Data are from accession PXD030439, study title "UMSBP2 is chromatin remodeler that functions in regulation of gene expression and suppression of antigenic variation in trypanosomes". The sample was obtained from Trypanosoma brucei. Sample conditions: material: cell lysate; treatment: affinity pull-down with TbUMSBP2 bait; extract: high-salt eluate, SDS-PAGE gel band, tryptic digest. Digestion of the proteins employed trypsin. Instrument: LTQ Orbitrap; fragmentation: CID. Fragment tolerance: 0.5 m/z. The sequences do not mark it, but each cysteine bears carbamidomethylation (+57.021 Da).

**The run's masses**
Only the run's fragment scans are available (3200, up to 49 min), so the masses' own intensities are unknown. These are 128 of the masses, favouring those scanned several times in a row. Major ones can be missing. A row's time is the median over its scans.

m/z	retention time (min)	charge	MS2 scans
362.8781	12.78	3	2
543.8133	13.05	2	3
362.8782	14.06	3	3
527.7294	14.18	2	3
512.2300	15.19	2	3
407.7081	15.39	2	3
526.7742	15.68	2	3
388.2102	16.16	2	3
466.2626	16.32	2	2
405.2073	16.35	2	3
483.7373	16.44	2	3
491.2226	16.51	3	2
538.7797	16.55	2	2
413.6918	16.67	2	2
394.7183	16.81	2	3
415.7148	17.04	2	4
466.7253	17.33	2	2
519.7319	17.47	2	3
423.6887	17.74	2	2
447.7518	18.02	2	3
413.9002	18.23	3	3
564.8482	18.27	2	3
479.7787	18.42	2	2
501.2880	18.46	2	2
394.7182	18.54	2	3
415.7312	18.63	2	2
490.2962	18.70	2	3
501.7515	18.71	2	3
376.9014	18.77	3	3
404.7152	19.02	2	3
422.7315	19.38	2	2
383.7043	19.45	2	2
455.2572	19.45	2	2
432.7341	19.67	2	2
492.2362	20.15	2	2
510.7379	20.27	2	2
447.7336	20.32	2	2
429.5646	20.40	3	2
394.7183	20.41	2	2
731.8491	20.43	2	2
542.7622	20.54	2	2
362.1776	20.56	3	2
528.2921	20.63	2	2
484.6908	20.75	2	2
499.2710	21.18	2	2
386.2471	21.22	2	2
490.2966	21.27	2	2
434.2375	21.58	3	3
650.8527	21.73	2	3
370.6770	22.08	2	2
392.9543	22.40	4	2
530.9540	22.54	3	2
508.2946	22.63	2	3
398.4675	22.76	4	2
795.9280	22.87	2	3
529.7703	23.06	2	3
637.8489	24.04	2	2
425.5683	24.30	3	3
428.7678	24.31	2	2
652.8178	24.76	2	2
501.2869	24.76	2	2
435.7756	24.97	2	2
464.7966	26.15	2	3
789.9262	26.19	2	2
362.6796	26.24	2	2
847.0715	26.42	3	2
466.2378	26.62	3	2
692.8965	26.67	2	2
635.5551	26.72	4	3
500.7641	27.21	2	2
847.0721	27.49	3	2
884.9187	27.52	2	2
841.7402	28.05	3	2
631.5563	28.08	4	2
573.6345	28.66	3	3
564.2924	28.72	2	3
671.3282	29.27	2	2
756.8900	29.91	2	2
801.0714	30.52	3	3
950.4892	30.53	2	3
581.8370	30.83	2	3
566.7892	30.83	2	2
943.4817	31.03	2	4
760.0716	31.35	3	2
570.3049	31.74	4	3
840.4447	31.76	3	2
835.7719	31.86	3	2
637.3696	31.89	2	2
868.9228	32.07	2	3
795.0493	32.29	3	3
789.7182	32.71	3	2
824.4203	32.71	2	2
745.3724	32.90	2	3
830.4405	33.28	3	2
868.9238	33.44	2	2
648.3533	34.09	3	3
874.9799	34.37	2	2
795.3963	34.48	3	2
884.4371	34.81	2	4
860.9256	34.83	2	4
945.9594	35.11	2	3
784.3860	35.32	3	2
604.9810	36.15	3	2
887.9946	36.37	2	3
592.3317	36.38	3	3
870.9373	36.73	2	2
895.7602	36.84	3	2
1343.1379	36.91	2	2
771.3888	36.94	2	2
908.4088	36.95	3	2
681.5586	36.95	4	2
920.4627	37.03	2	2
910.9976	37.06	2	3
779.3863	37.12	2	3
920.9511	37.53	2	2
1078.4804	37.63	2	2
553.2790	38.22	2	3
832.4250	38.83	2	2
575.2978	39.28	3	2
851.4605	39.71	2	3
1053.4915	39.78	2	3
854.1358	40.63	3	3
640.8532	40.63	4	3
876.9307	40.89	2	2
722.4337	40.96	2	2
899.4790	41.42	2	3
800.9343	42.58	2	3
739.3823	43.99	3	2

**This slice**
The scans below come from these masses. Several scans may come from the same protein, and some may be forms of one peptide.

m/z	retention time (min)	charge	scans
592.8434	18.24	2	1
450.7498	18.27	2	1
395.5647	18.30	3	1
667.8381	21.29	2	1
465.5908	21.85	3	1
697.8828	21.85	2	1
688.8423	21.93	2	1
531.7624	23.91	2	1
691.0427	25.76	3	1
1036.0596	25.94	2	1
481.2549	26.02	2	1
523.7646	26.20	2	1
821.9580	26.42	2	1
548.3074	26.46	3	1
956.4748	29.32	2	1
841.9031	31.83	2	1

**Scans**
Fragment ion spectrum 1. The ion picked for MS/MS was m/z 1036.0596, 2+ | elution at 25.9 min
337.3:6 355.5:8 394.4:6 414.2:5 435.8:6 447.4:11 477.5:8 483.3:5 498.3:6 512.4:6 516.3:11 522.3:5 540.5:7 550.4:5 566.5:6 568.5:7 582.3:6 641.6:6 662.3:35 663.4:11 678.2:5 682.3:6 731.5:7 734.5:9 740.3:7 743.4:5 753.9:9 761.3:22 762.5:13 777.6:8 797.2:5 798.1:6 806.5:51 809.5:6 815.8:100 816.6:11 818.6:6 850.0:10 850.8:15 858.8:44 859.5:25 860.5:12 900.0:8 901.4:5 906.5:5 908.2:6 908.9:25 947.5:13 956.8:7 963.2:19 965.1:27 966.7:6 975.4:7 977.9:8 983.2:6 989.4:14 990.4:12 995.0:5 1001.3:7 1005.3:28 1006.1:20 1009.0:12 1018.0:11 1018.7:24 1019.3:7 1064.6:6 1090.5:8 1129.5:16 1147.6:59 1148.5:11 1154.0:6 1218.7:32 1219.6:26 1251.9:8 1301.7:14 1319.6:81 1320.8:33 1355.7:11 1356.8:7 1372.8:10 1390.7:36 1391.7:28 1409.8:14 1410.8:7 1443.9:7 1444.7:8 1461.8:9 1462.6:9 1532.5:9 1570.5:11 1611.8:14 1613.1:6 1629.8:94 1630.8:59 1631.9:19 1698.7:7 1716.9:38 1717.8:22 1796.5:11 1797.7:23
Interpretation: AAIVSPAAATAGTEVVSKGDGAK (99%)
Protein: Elongation initiation factor 2 alpha subunit, putative (Tb03.27C5.290, Q57ZM2)
Interpreted peaks:
337.3  b4-18
414.2  a5
522.3  b6-17
582.3  a7
662.3  y7
731.5  y16^2
734.5  b9-18
743.4  y8-18
761.3  y8
762.5  y8 M+1
806.5  y18-18^2
815.8  y18^2
850.0  y19-18^2
858.8  y19^2
906.5  b11-18
965.1  y21^2
989.4  y10
1064.6  b13-18
1090.5  y11
1147.6  y12
1148.5  y12 M+1
1218.7  y13
1219.6  y13 M+1
1301.7  y14-18
1319.6  y14
1320.8  y14 M+1
1372.8  y15-18
1390.7  y15
1391.7  y15 M+1
1409.8  b16
1410.8  b16 M+1
1443.9  y16-18
1444.7  y16-17
1461.8  y16
1462.6  y16 M+1
1611.8  y18-18
1629.8  y18
1630.8  y18 M+1
1716.9  y19
1717.8  y19 M+1

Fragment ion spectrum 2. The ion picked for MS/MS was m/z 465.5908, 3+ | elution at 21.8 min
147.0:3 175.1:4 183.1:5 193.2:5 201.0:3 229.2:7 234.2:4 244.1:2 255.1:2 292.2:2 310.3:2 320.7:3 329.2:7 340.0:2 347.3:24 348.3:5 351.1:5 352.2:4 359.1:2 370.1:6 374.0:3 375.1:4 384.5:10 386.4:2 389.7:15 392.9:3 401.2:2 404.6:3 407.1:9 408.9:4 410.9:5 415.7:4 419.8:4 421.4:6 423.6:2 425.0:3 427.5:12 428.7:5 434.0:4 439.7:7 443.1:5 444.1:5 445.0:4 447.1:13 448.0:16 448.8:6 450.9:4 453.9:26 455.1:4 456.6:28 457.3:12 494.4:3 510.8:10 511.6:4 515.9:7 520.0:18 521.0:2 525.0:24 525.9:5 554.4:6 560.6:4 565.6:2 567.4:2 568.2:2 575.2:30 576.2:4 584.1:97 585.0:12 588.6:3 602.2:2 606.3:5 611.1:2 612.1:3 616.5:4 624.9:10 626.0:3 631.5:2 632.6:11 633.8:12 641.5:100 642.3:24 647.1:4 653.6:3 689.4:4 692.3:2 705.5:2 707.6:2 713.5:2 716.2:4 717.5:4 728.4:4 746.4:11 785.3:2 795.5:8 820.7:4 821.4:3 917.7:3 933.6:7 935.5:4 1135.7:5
Interpretation: IDKDKGYIDLSK (99%)
Protein: Elongation initiation factor 2 alpha subunit, putative (Tb03.27C5.290, Q57ZM2)
Interpreted peaks:
229.2  b2
234.2  y2
347.3  y3
510.8  y9-18^2
520.0  y9^2
525.0  b9^2
575.2  y5
576.2  y5 M+1
584.1  y10^2
624.9  b11^2
641.5  y11^2
795.5  y7
933.6  b8

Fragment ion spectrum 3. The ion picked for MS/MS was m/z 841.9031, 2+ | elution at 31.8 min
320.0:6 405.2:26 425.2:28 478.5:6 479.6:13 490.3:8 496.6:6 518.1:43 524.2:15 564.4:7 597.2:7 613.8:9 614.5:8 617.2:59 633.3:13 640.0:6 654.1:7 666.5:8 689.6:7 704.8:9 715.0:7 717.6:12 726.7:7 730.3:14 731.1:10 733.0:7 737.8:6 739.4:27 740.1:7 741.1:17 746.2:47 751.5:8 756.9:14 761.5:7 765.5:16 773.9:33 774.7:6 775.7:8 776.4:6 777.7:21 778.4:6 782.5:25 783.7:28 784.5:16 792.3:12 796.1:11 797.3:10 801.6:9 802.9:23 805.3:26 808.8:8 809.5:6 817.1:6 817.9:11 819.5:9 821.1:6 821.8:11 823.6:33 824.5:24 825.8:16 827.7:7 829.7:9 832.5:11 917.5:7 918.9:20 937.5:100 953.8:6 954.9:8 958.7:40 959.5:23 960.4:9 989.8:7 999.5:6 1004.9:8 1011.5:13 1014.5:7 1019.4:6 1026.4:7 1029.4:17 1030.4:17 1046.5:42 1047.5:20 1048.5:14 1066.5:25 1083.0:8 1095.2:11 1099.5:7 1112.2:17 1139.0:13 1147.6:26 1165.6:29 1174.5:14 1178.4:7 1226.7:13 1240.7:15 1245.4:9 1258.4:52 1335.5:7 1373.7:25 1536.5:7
Interpretation: [Acetyl]-AAYGIVESPDNVDYK (99%)
Protein: Elongation initiation factor 2 alpha subunit, putative (Tb03.27C5.290, Q57ZM2)
Interpreted peaks:
320.0  a3
405.2  b4
425.2  y3
490.3  a5
518.1  b5
524.2  y4
617.2  b6
640.0  y11^2
746.2  b7
937.5  y8
1066.5  y9
1147.6  y10-18
1165.6  y10
1240.7  b12-18
1258.4  b12
1335.5  y12
1373.7  b13
1536.5  b14

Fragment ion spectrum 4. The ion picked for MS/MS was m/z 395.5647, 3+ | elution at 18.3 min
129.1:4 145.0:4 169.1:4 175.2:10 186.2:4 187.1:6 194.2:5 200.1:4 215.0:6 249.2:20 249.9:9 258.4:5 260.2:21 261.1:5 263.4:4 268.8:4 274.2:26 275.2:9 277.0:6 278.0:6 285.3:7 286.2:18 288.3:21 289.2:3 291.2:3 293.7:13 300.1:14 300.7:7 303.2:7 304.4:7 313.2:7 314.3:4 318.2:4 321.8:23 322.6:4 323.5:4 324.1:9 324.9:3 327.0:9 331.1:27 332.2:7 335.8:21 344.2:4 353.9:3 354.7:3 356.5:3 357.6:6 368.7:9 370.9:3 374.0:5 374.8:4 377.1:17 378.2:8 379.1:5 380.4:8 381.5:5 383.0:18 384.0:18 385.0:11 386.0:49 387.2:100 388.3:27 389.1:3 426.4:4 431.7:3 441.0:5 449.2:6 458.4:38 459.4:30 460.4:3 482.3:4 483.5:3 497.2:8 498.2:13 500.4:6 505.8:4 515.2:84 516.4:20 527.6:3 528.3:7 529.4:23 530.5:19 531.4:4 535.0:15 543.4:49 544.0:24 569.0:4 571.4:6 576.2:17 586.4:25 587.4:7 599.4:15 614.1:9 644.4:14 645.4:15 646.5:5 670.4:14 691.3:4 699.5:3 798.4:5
Interpretation: VGKNEAAQVIR (99%)
Protein: Elongation initiation factor 2 alpha subunit, putative (Tb03.27C5.290, Q57ZM2)
Interpreted peaks:
175.2  y1
288.3  y2
293.7  y5^2
300.1  b6^2
335.8  b7^2
387.2  y3
388.3  y3 M+1
498.2  y4-17
515.2  y4
516.4  y4 M+1
528.3  b5
543.4  y10^2
586.4  y5
587.4  y5 M+1
599.4  b6
670.4  b7
798.4  b8

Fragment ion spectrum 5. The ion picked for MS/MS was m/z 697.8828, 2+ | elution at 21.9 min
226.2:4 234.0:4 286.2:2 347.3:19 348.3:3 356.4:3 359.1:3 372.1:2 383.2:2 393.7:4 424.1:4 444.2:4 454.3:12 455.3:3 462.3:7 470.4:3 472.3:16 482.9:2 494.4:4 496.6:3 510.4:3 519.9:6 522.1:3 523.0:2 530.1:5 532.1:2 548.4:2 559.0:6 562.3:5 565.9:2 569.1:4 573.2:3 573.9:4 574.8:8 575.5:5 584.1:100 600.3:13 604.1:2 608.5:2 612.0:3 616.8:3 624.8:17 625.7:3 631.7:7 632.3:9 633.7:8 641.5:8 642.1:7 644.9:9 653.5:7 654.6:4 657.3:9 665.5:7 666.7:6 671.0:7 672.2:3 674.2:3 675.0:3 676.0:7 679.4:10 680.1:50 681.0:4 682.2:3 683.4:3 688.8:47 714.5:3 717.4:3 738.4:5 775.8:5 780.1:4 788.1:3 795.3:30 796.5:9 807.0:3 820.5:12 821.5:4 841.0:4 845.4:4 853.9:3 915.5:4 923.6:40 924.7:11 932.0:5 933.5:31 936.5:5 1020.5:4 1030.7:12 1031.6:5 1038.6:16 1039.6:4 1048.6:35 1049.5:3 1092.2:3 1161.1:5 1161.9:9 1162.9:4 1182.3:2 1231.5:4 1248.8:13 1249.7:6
The same neutral mass as scan 2, in a different charge state and at about the same time. The peaks in common include scan 2's b8, b11^2, y3, y7, y10^2 and y11^2.
Interpretation: IDKDKGYIDLSK (99%)
Protein: Elongation initiation factor 2 alpha subunit, putative (Tb03.27C5.290, Q57ZM2)
Interpreted peaks:
347.3  y3
454.3  b4-18
462.3  y4
472.3  b4
584.1  y10^2
600.3  b5
624.8  b11^2
641.5  y11^2
657.3  b6
688.8  precursor-18^2
738.4  y6
795.3  y7
796.5  y7 M+1
820.5  b7
821.5  b7 M+1
915.5  b8-18
923.6  y8
924.7  y8 M+1
933.5  b8
1030.7  b9-18
1038.6  y9
1039.6  y9 M+1
1048.6  b9
1049.5  b9 M+1
1248.8  b11
1249.7  b11 M+1

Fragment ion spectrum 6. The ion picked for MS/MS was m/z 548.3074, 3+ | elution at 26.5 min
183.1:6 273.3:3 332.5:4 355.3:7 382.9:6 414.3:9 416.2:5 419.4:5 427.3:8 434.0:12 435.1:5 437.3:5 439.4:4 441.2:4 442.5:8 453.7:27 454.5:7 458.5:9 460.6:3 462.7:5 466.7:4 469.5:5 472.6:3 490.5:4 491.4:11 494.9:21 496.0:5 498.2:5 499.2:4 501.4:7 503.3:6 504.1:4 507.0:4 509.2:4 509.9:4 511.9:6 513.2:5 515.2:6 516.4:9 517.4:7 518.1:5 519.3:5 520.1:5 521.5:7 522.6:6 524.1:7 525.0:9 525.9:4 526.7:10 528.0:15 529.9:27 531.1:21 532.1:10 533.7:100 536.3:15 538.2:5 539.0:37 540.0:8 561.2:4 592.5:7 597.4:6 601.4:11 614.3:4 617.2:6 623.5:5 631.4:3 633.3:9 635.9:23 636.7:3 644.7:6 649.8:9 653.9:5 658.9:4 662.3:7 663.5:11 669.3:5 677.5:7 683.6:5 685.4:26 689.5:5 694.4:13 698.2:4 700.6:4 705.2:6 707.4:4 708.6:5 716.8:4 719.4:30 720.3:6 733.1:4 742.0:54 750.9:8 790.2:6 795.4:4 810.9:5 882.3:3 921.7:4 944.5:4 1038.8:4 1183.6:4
Relative to scan 1, the neutral mass is about 428.20 Da lighter. Moved by the same mass, divided by the ion's charge: that scan's y10 to 561.2 (y5 here), y11 to 662.3 (y6 here), y12 to 719.4 (y7 here), y18^2 to 601.4 (y13^2 here), y21^2 to 750.9 (y16^2 here).
Interpretation: AAIVSPAAATAGTEVVSK (99%)
Protein: Elongation initiation factor 2 alpha subunit, putative (Tb03.27C5.290, Q57ZM2)
Interpreted peaks:
355.3  b4
414.3  y4-18 or a5
442.5  b5
453.7  b11-18^2
491.4  b12^2
539.0  b6
540.0  b6 M+1
561.2  y5
601.4  y13^2
635.9  y14-18^2
662.3  y6
663.5  b8-18
685.4  y15-18^2
694.4  y15^2
719.4  y7
720.3  y7 M+1
742.0  y16-18^2
750.9  y16^2

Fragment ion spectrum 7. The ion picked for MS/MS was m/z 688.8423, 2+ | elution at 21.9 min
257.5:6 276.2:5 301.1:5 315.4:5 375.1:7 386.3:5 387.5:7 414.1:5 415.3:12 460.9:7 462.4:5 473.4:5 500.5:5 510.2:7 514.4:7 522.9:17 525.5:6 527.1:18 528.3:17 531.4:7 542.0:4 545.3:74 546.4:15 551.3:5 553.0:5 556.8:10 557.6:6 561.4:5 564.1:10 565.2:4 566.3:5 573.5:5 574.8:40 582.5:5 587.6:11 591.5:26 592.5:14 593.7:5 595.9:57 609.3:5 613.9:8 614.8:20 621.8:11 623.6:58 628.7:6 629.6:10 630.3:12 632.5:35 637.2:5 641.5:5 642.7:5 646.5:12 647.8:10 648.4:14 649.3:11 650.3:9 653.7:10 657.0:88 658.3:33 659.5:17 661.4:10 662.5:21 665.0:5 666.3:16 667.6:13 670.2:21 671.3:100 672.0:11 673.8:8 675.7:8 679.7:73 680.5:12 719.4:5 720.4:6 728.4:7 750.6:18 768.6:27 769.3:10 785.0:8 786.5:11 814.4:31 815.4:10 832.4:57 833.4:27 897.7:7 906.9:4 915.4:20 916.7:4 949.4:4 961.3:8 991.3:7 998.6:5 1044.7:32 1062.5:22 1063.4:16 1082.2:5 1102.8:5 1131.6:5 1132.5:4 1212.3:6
Interpretation: GEKM[Oxidation]EKLPDSNL (99%)
Protein: Trypanothione reductase (Tb10.406.0520, Q389T8)
Interpreted peaks:
522.9  b9^2 or y9-18^2
545.3  y5
546.4  y5 M+1
591.5  b5
595.9  y10^2
623.6  b11^2
658.3  y6
679.7  precursor-18^2
719.4  b6
786.5  y7
814.4  b7-18
832.4  b7
833.4  b7 M+1
915.4  y8
1044.7  b9
1062.5  y9
1063.4  y9 M+1
1131.6  b10

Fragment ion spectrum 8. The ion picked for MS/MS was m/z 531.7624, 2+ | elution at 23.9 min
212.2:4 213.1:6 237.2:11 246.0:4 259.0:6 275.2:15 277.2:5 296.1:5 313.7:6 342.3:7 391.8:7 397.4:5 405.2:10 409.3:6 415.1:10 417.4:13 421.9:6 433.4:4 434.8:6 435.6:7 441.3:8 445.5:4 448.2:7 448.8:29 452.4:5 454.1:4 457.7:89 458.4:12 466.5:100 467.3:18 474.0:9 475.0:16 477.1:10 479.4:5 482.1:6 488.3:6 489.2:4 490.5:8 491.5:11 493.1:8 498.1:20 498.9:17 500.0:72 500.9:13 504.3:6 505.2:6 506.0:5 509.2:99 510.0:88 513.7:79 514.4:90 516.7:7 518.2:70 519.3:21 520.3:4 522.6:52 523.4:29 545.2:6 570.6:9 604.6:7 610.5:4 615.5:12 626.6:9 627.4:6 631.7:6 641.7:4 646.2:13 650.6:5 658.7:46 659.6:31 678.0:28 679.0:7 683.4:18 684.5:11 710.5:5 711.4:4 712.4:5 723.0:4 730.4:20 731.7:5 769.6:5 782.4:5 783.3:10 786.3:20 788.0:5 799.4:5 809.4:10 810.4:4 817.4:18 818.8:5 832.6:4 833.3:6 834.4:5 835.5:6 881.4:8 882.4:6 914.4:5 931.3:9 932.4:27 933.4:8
Against scan 7, the neutral mass is about 314.16 Da lighter. Shared peaks include scan 7's y5 and y7. Shifted by that mass: scan 7's b5 to 277.2 (b2 here), b6 to 405.2 (b3 here), b7 to 518.2 (b4 here), b9 to 730.4 (b6 here), b10 to 817.4 (b7 here).
Interpretation: M[Oxidation]EKLPDSNL (99%)
Protein: Trypanothione reductase (Tb10.406.0520, Q389T8)
Interpreted peaks:
246.0  y2
259.0  b2-18
277.2  b2
405.2  b3
448.2  y4
458.4  y8^2
466.5  b8^2
518.2  b4
519.3  b4 M+1
522.6  precursor-18^2
545.2  y5
712.4  b6-18
730.4  b6
786.3  y7
799.4  b7-18
817.4  b7
914.4  b8-17
931.3  b8

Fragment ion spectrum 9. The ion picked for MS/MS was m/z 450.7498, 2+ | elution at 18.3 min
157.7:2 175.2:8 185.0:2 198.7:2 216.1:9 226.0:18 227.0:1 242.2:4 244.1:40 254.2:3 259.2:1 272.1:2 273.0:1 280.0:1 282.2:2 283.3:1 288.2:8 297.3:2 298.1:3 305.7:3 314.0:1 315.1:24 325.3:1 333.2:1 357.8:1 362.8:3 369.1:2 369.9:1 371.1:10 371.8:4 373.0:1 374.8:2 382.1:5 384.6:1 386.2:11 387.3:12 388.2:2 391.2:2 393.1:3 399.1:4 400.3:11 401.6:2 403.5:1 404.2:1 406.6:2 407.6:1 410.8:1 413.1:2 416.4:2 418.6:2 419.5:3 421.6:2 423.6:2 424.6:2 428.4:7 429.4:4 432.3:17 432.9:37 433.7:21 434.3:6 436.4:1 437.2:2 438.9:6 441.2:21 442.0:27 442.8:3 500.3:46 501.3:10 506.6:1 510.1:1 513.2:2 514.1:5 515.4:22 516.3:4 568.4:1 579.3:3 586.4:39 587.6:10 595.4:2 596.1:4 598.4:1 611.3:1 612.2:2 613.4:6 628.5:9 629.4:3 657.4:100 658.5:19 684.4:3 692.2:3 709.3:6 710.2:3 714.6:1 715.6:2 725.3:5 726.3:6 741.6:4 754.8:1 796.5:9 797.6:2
Relative to scan 4, this peptide measures about 284.19 Da lighter. Shared peaks include that scan's y1, y2, y3, y4 and y5. Shifted by that mass: scan 4's b5 to 244.1 (b2 here), b6 to 315.1 (b3 here), b7 to 386.2 (b4 here).
Interpretation: NEAAQVIR (99%)
Protein: Elongation initiation factor 2 alpha subunit, putative (Tb03.27C5.290, Q57ZM2)
Interpreted peaks:
175.2  y1
216.1  a2
226.0  b2-18
244.1  b2
288.2  y2
298.1  b3-17
315.1  b3
386.2  b4
387.3  y3
388.2  y3 M+1
442.0  precursor-18^2
515.4  y4
516.3  y4 M+1
586.4  y5
587.6  y5 M+1
595.4  b6-18
613.4  b6
657.4  y6
658.5  y6 M+1
709.3  b7-17
710.2  b7-17 M+1

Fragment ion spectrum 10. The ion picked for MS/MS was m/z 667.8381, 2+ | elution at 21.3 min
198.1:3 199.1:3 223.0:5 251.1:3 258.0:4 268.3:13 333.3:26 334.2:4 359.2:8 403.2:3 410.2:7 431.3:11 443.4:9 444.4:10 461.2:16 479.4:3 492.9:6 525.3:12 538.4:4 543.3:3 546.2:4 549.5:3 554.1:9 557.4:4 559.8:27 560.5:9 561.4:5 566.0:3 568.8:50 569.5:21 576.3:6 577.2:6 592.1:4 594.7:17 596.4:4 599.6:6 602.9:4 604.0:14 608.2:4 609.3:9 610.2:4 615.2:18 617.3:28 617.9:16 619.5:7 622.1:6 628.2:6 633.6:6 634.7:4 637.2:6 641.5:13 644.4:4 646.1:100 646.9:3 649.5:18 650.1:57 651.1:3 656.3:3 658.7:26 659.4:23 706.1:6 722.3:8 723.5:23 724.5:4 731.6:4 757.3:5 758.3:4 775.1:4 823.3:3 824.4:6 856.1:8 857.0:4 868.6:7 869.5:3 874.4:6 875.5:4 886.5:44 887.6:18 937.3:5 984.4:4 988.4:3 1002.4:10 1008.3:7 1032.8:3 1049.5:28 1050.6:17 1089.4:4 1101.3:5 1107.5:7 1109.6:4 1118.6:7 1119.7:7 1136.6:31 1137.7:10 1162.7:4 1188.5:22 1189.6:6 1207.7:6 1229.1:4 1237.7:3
Interpretation: TPSYYYVKGEK (99%)
Protein: Trypanothione reductase (Tb10.406.0520, Q389T8)
Interpreted peaks:
199.1  b2
268.3  b3-18
333.3  y3
431.3  b4-18
461.2  y4
525.3  y8^2
543.3  y5-17
560.5  y5
568.8  y9^2
594.7  b10^2
617.3  y10^2
658.7  precursor-18^2
723.5  y6
724.5  y6 M+1
757.3  b6-18
868.6  y7-18
874.4  b7
886.5  y7
887.6  y7 M+1
1002.4  b8
1049.5  y8
1050.6  y8 M+1
1118.6  y9-18
1136.6  y9
1137.7  y9 M+1
1188.5  b10
1189.6  b10 M+1

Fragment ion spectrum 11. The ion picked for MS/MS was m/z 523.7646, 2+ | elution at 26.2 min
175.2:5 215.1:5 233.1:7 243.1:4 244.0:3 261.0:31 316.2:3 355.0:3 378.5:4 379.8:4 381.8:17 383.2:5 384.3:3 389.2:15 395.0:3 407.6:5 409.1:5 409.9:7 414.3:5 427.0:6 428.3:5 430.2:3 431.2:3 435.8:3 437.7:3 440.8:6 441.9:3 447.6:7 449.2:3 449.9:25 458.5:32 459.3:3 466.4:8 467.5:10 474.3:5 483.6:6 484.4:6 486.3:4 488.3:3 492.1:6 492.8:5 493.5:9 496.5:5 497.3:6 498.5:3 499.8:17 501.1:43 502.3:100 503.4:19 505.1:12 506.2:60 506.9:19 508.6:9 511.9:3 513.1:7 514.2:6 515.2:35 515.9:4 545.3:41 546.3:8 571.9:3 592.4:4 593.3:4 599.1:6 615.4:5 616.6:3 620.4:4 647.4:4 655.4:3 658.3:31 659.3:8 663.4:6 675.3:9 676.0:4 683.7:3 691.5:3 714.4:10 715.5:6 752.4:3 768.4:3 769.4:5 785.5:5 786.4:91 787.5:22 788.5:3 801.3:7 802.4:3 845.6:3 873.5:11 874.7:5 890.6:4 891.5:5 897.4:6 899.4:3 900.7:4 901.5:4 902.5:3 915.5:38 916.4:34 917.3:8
Against scan 8, the neutral mass is about 16.00 Da lighter. Recurring here: scan 8's y5 and y7. Shifted by that mass: that scan's b2 to 261.0, b3 to 389.2, b4 to 502.3, b6 to 714.4, b7 to 801.3.
Interpretation: MEKLPDSNL (98%)
Protein: Trypanothione reductase (Tb10.406.0520, Q389T8)
Interpreted peaks:
233.1  a2
243.1  b2-18
261.0  b2
389.2  b3
430.2  y4-18
458.5  y8^2 or b8^2
502.3  b4
503.4  b4 M+1
515.2  precursor-18^2
545.3  y5
546.3  y5 M+1
658.3  y6
659.3  y6 M+1
714.4  b6
768.4  y7-18
786.4  y7
787.5  y7 M+1
801.3  b7
802.4  b7 M+1
915.5  y8

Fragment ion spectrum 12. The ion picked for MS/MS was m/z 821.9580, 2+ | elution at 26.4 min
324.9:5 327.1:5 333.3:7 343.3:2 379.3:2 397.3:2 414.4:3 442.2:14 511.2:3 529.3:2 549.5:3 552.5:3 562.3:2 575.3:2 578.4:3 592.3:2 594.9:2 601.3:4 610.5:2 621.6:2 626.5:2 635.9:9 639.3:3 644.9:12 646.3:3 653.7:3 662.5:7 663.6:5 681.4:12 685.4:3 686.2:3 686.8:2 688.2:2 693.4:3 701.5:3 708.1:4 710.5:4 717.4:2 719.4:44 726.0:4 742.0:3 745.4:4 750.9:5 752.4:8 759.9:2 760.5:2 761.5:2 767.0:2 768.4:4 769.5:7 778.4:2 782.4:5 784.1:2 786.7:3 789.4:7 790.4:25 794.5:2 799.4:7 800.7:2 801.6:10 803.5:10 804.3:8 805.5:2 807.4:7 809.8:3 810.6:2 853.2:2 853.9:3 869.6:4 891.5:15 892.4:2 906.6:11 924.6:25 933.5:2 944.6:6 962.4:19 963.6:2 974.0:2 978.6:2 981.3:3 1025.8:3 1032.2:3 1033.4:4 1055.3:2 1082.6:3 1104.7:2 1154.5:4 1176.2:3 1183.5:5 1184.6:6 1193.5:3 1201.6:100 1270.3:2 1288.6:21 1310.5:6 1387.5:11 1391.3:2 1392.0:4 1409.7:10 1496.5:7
The same neutral mass as scan 6, in a different charge state and at about the same time. Recurring here: scan 6's b5, y7 and y13^2.
Interpretation: AAIVSPAAATAGTEVVSK (99%)
Protein: Elongation initiation factor 2 alpha subunit, putative (Tb03.27C5.290, Q57ZM2)
Interpreted peaks:
442.2  b5
511.2  a6
592.3  b7-18
601.3  y13^2
635.9  y14-18^2
644.9  y14^2
681.4  b8
719.4  y7
752.4  b9
790.4  y8
891.5  y9
892.4  y9 M+1
906.6  b11-18
924.6  b11
962.4  y10
1082.6  b13
1184.6  y13-17
1193.5  b14-18
1201.6  y13
1288.6  y14
1387.5  y15
1409.7  b16

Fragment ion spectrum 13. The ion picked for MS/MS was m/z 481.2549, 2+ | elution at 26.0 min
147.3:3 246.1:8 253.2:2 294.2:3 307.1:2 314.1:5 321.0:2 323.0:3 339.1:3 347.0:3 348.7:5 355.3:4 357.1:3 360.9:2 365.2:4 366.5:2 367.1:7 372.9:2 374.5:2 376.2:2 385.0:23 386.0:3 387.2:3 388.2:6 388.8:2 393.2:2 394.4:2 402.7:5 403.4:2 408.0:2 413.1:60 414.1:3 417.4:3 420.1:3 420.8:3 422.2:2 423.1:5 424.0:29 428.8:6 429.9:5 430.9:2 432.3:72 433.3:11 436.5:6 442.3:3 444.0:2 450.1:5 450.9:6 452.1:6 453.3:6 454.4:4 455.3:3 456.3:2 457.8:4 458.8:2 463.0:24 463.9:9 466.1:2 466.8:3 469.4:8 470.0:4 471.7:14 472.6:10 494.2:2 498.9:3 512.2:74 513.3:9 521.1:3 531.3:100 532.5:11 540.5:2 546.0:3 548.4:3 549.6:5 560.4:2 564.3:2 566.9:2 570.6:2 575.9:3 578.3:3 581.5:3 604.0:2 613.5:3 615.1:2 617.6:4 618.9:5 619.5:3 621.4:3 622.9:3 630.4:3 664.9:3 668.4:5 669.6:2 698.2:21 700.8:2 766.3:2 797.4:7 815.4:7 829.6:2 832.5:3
Interpretation: ESDVVWVK (99%)
Protein: Elongation initiation factor 2 alpha subunit, putative (Tb03.27C5.290, Q57ZM2)
Interpreted peaks:
246.1  y2
314.1  b3-18
413.1  b4-18
432.3  y3
433.3  y3 M+1
512.2  b5-18
513.3  b5-18 M+1
531.3  y4
532.5  y4 M+1
630.4  y5
698.2  b6-18
797.4  b7-18
832.5  y7

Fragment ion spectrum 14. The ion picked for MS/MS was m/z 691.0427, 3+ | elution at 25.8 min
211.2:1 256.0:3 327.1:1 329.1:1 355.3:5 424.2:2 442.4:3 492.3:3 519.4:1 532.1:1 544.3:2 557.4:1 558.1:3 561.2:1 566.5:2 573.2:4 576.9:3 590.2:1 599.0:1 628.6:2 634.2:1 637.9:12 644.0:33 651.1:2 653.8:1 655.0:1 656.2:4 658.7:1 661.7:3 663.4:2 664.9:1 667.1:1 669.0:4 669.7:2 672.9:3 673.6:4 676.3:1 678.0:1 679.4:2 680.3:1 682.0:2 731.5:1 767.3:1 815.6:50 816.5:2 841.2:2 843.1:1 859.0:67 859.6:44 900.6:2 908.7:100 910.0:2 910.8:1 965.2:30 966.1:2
Same neutral mass as scan 1, at another charge and at about the same time. Recurring here: scan 1's y18^2, y19^2 and y21^2.
Interpretation: AAIVSPAAATAGTEVVSKGDGAK (90%)
Protein: Elongation initiation factor 2 alpha subunit, putative (Tb03.27C5.290, Q57ZM2)
Interpreted peaks:
355.3  b4
424.2  b5-18
442.4  b5
573.2  y19^3
637.9  y21-18^3
644.0  y21^3
815.6  y18^2
859.0  y19^2
908.7  y20^2
965.2  y21^2

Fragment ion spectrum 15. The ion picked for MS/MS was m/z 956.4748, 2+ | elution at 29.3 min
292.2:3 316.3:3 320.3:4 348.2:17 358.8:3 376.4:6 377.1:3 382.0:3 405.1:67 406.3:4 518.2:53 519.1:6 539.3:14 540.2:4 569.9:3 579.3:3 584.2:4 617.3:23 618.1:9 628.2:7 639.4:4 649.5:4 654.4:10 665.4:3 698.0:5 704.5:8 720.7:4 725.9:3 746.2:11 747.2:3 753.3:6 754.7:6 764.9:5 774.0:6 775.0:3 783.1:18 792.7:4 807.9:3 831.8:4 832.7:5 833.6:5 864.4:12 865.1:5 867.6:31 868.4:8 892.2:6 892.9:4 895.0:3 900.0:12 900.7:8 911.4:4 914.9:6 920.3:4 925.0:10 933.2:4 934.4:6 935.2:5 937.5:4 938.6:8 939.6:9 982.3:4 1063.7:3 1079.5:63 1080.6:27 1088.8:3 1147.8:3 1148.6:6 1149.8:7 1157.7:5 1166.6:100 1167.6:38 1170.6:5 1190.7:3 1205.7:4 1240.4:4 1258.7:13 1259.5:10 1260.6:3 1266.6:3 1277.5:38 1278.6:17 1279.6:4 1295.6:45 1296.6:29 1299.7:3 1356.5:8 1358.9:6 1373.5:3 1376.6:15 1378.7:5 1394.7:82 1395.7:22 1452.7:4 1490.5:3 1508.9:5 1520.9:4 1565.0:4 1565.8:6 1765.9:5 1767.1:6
Relative to scan 3, the neutral mass is about 229.14 Da heavier. Recurring here: scan 3's b4, b5, b6, b7, b12 and b13. Shifted by that mass: that scan's b14 to 1765.9 (b16 here), y3 to 654.4 (y5 here), y4 to 753.3 (y6 here), y8 to 1166.6 (y10 here), y9 to 1295.6 (y11 here).
Interpretation: [Acetyl]-AAYGIVESPDNVDYKTK (99%)
Protein: Elongation initiation factor 2 alpha subunit, putative (Tb03.27C5.290, Q57ZM2)
Interpreted peaks:
320.3  a3
348.2  b3
377.1  a4
405.1  b4
406.3  b4 M+1
518.2  b5
519.1  b5 M+1
539.3  y4
540.2  y4 M+1
617.3  b6
618.1  b6 M+1
654.4  y5
746.2  b7
747.2  b7 M+1
753.3  y6
783.1  y14^2
864.4  y15^2
867.6  y7
868.4  y7 M+1
900.0  y16^2
1079.5  y9
1080.6  y9 M+1
1148.6  y10-18
1166.6  y10
1167.6  y10 M+1
1258.7  b12
1277.5  y11-18
1278.6  y11-18 M+1
1295.6  y11
1296.6  y11 M+1
1356.5  b13-17
1373.5  b13
1376.6  y12-18
1394.7  y12
1395.7  y12 M+1
1765.9  b16
1767.1  b16 M+1

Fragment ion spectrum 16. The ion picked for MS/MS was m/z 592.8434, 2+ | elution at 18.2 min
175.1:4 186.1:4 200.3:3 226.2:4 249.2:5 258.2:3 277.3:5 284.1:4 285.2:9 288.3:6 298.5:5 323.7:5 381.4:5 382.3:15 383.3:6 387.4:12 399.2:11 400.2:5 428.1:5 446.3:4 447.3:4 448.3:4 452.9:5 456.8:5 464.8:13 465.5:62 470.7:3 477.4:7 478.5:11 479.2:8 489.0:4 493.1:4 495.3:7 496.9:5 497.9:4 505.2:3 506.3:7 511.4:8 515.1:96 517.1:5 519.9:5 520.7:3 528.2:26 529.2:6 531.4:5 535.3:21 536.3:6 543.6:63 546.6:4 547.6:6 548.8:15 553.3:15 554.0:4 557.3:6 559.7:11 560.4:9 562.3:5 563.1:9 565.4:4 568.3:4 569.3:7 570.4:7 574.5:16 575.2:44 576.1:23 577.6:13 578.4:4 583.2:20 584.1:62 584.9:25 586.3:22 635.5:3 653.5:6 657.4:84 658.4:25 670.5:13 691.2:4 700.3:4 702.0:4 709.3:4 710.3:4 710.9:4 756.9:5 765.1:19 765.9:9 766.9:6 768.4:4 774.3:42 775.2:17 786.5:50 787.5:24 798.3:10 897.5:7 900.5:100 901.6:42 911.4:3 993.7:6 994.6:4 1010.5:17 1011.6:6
The same neutral mass as scan 4, at another charge and at about the same time. The peaks in common include that scan's b5, b7, b8, y1, y3, y5 and y10^2.
Interpretation: VGKNEAAQVIR (99%)
Protein: Elongation initiation factor 2 alpha subunit, putative (Tb03.27C5.290, Q57ZM2)
Interpreted peaks:
175.1  y1
285.2  b3
382.3  b4-17
383.3  b4-17 M+1
387.4  y3
399.2  b4
515.1  y4 or y9^2
528.2  b5
529.2  b5 M+1
543.6  y10^2
584.1  precursor-18^2
586.3  y5
657.4  y6
658.4  y6 M+1
670.5  b7
768.4  y7-18
786.5  y7
787.5  y7 M+1
798.3  b8
897.5  b9
900.5  y8
901.6  y8 M+1
1010.5  b10

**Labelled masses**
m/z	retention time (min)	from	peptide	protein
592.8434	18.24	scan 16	VGKNEAAQVIR	Tb03.27C5.290
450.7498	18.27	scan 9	NEAAQVIR	Tb03.27C5.290
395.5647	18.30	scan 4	VGKNEAAQVIR	Tb03.27C5.290
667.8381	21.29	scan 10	TPSYYYVKGEK	Trypanothione reductase (Q389T8)
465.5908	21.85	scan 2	IDKDKGYIDLSK	Tb03.27C5.290
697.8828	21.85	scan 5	IDKDKGYIDLSK	Tb03.27C5.290
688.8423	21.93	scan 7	GEKM[Oxidation]EKLPDSNL	Trypanothione reductase (Q389T8)
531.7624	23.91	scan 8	M[Oxidation]EKLPDSNL	Trypanothione reductase (Q389T8)
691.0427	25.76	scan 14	AAIVSPAAATAGTEVVSKGDGAK	Tb03.27C5.290
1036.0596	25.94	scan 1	AAIVSPAAATAGTEVVSKGDGAK	Tb03.27C5.290
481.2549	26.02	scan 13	ESDVVWVK	Tb03.27C5.290
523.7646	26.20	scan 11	MEKLPDSNL	Trypanothione reductase (Q389T8)
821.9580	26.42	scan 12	AAIVSPAAATAGTEVVSK	Tb03.27C5.290
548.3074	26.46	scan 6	AAIVSPAAATAGTEVVSK	Tb03.27C5.290
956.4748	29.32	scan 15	[Acetyl]-AAYGIVESPDNVDYKTK	Tb03.27C5.290
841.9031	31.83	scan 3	[Acetyl]-AAYGIVESPDNVDYK	Tb03.27C5.290

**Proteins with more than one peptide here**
- Scans 1, 2, 3, 4, 5, 6, 9, 12, 13, 14, 15 and 16: 8 peptides of Elongation initiation factor 2 alpha subunit, putative (Tb03.27C5.290, Q57ZM2). These scans cover residues 2-18, 72-94, 133-140 and 182-204 of its 418 residues.
- Scans 7, 8, 10 and 11: 3 peptides of Trypanothione reductase (Tb10.406.0520, Q389T8). These scans cover residues 473-492 of its 492 residues.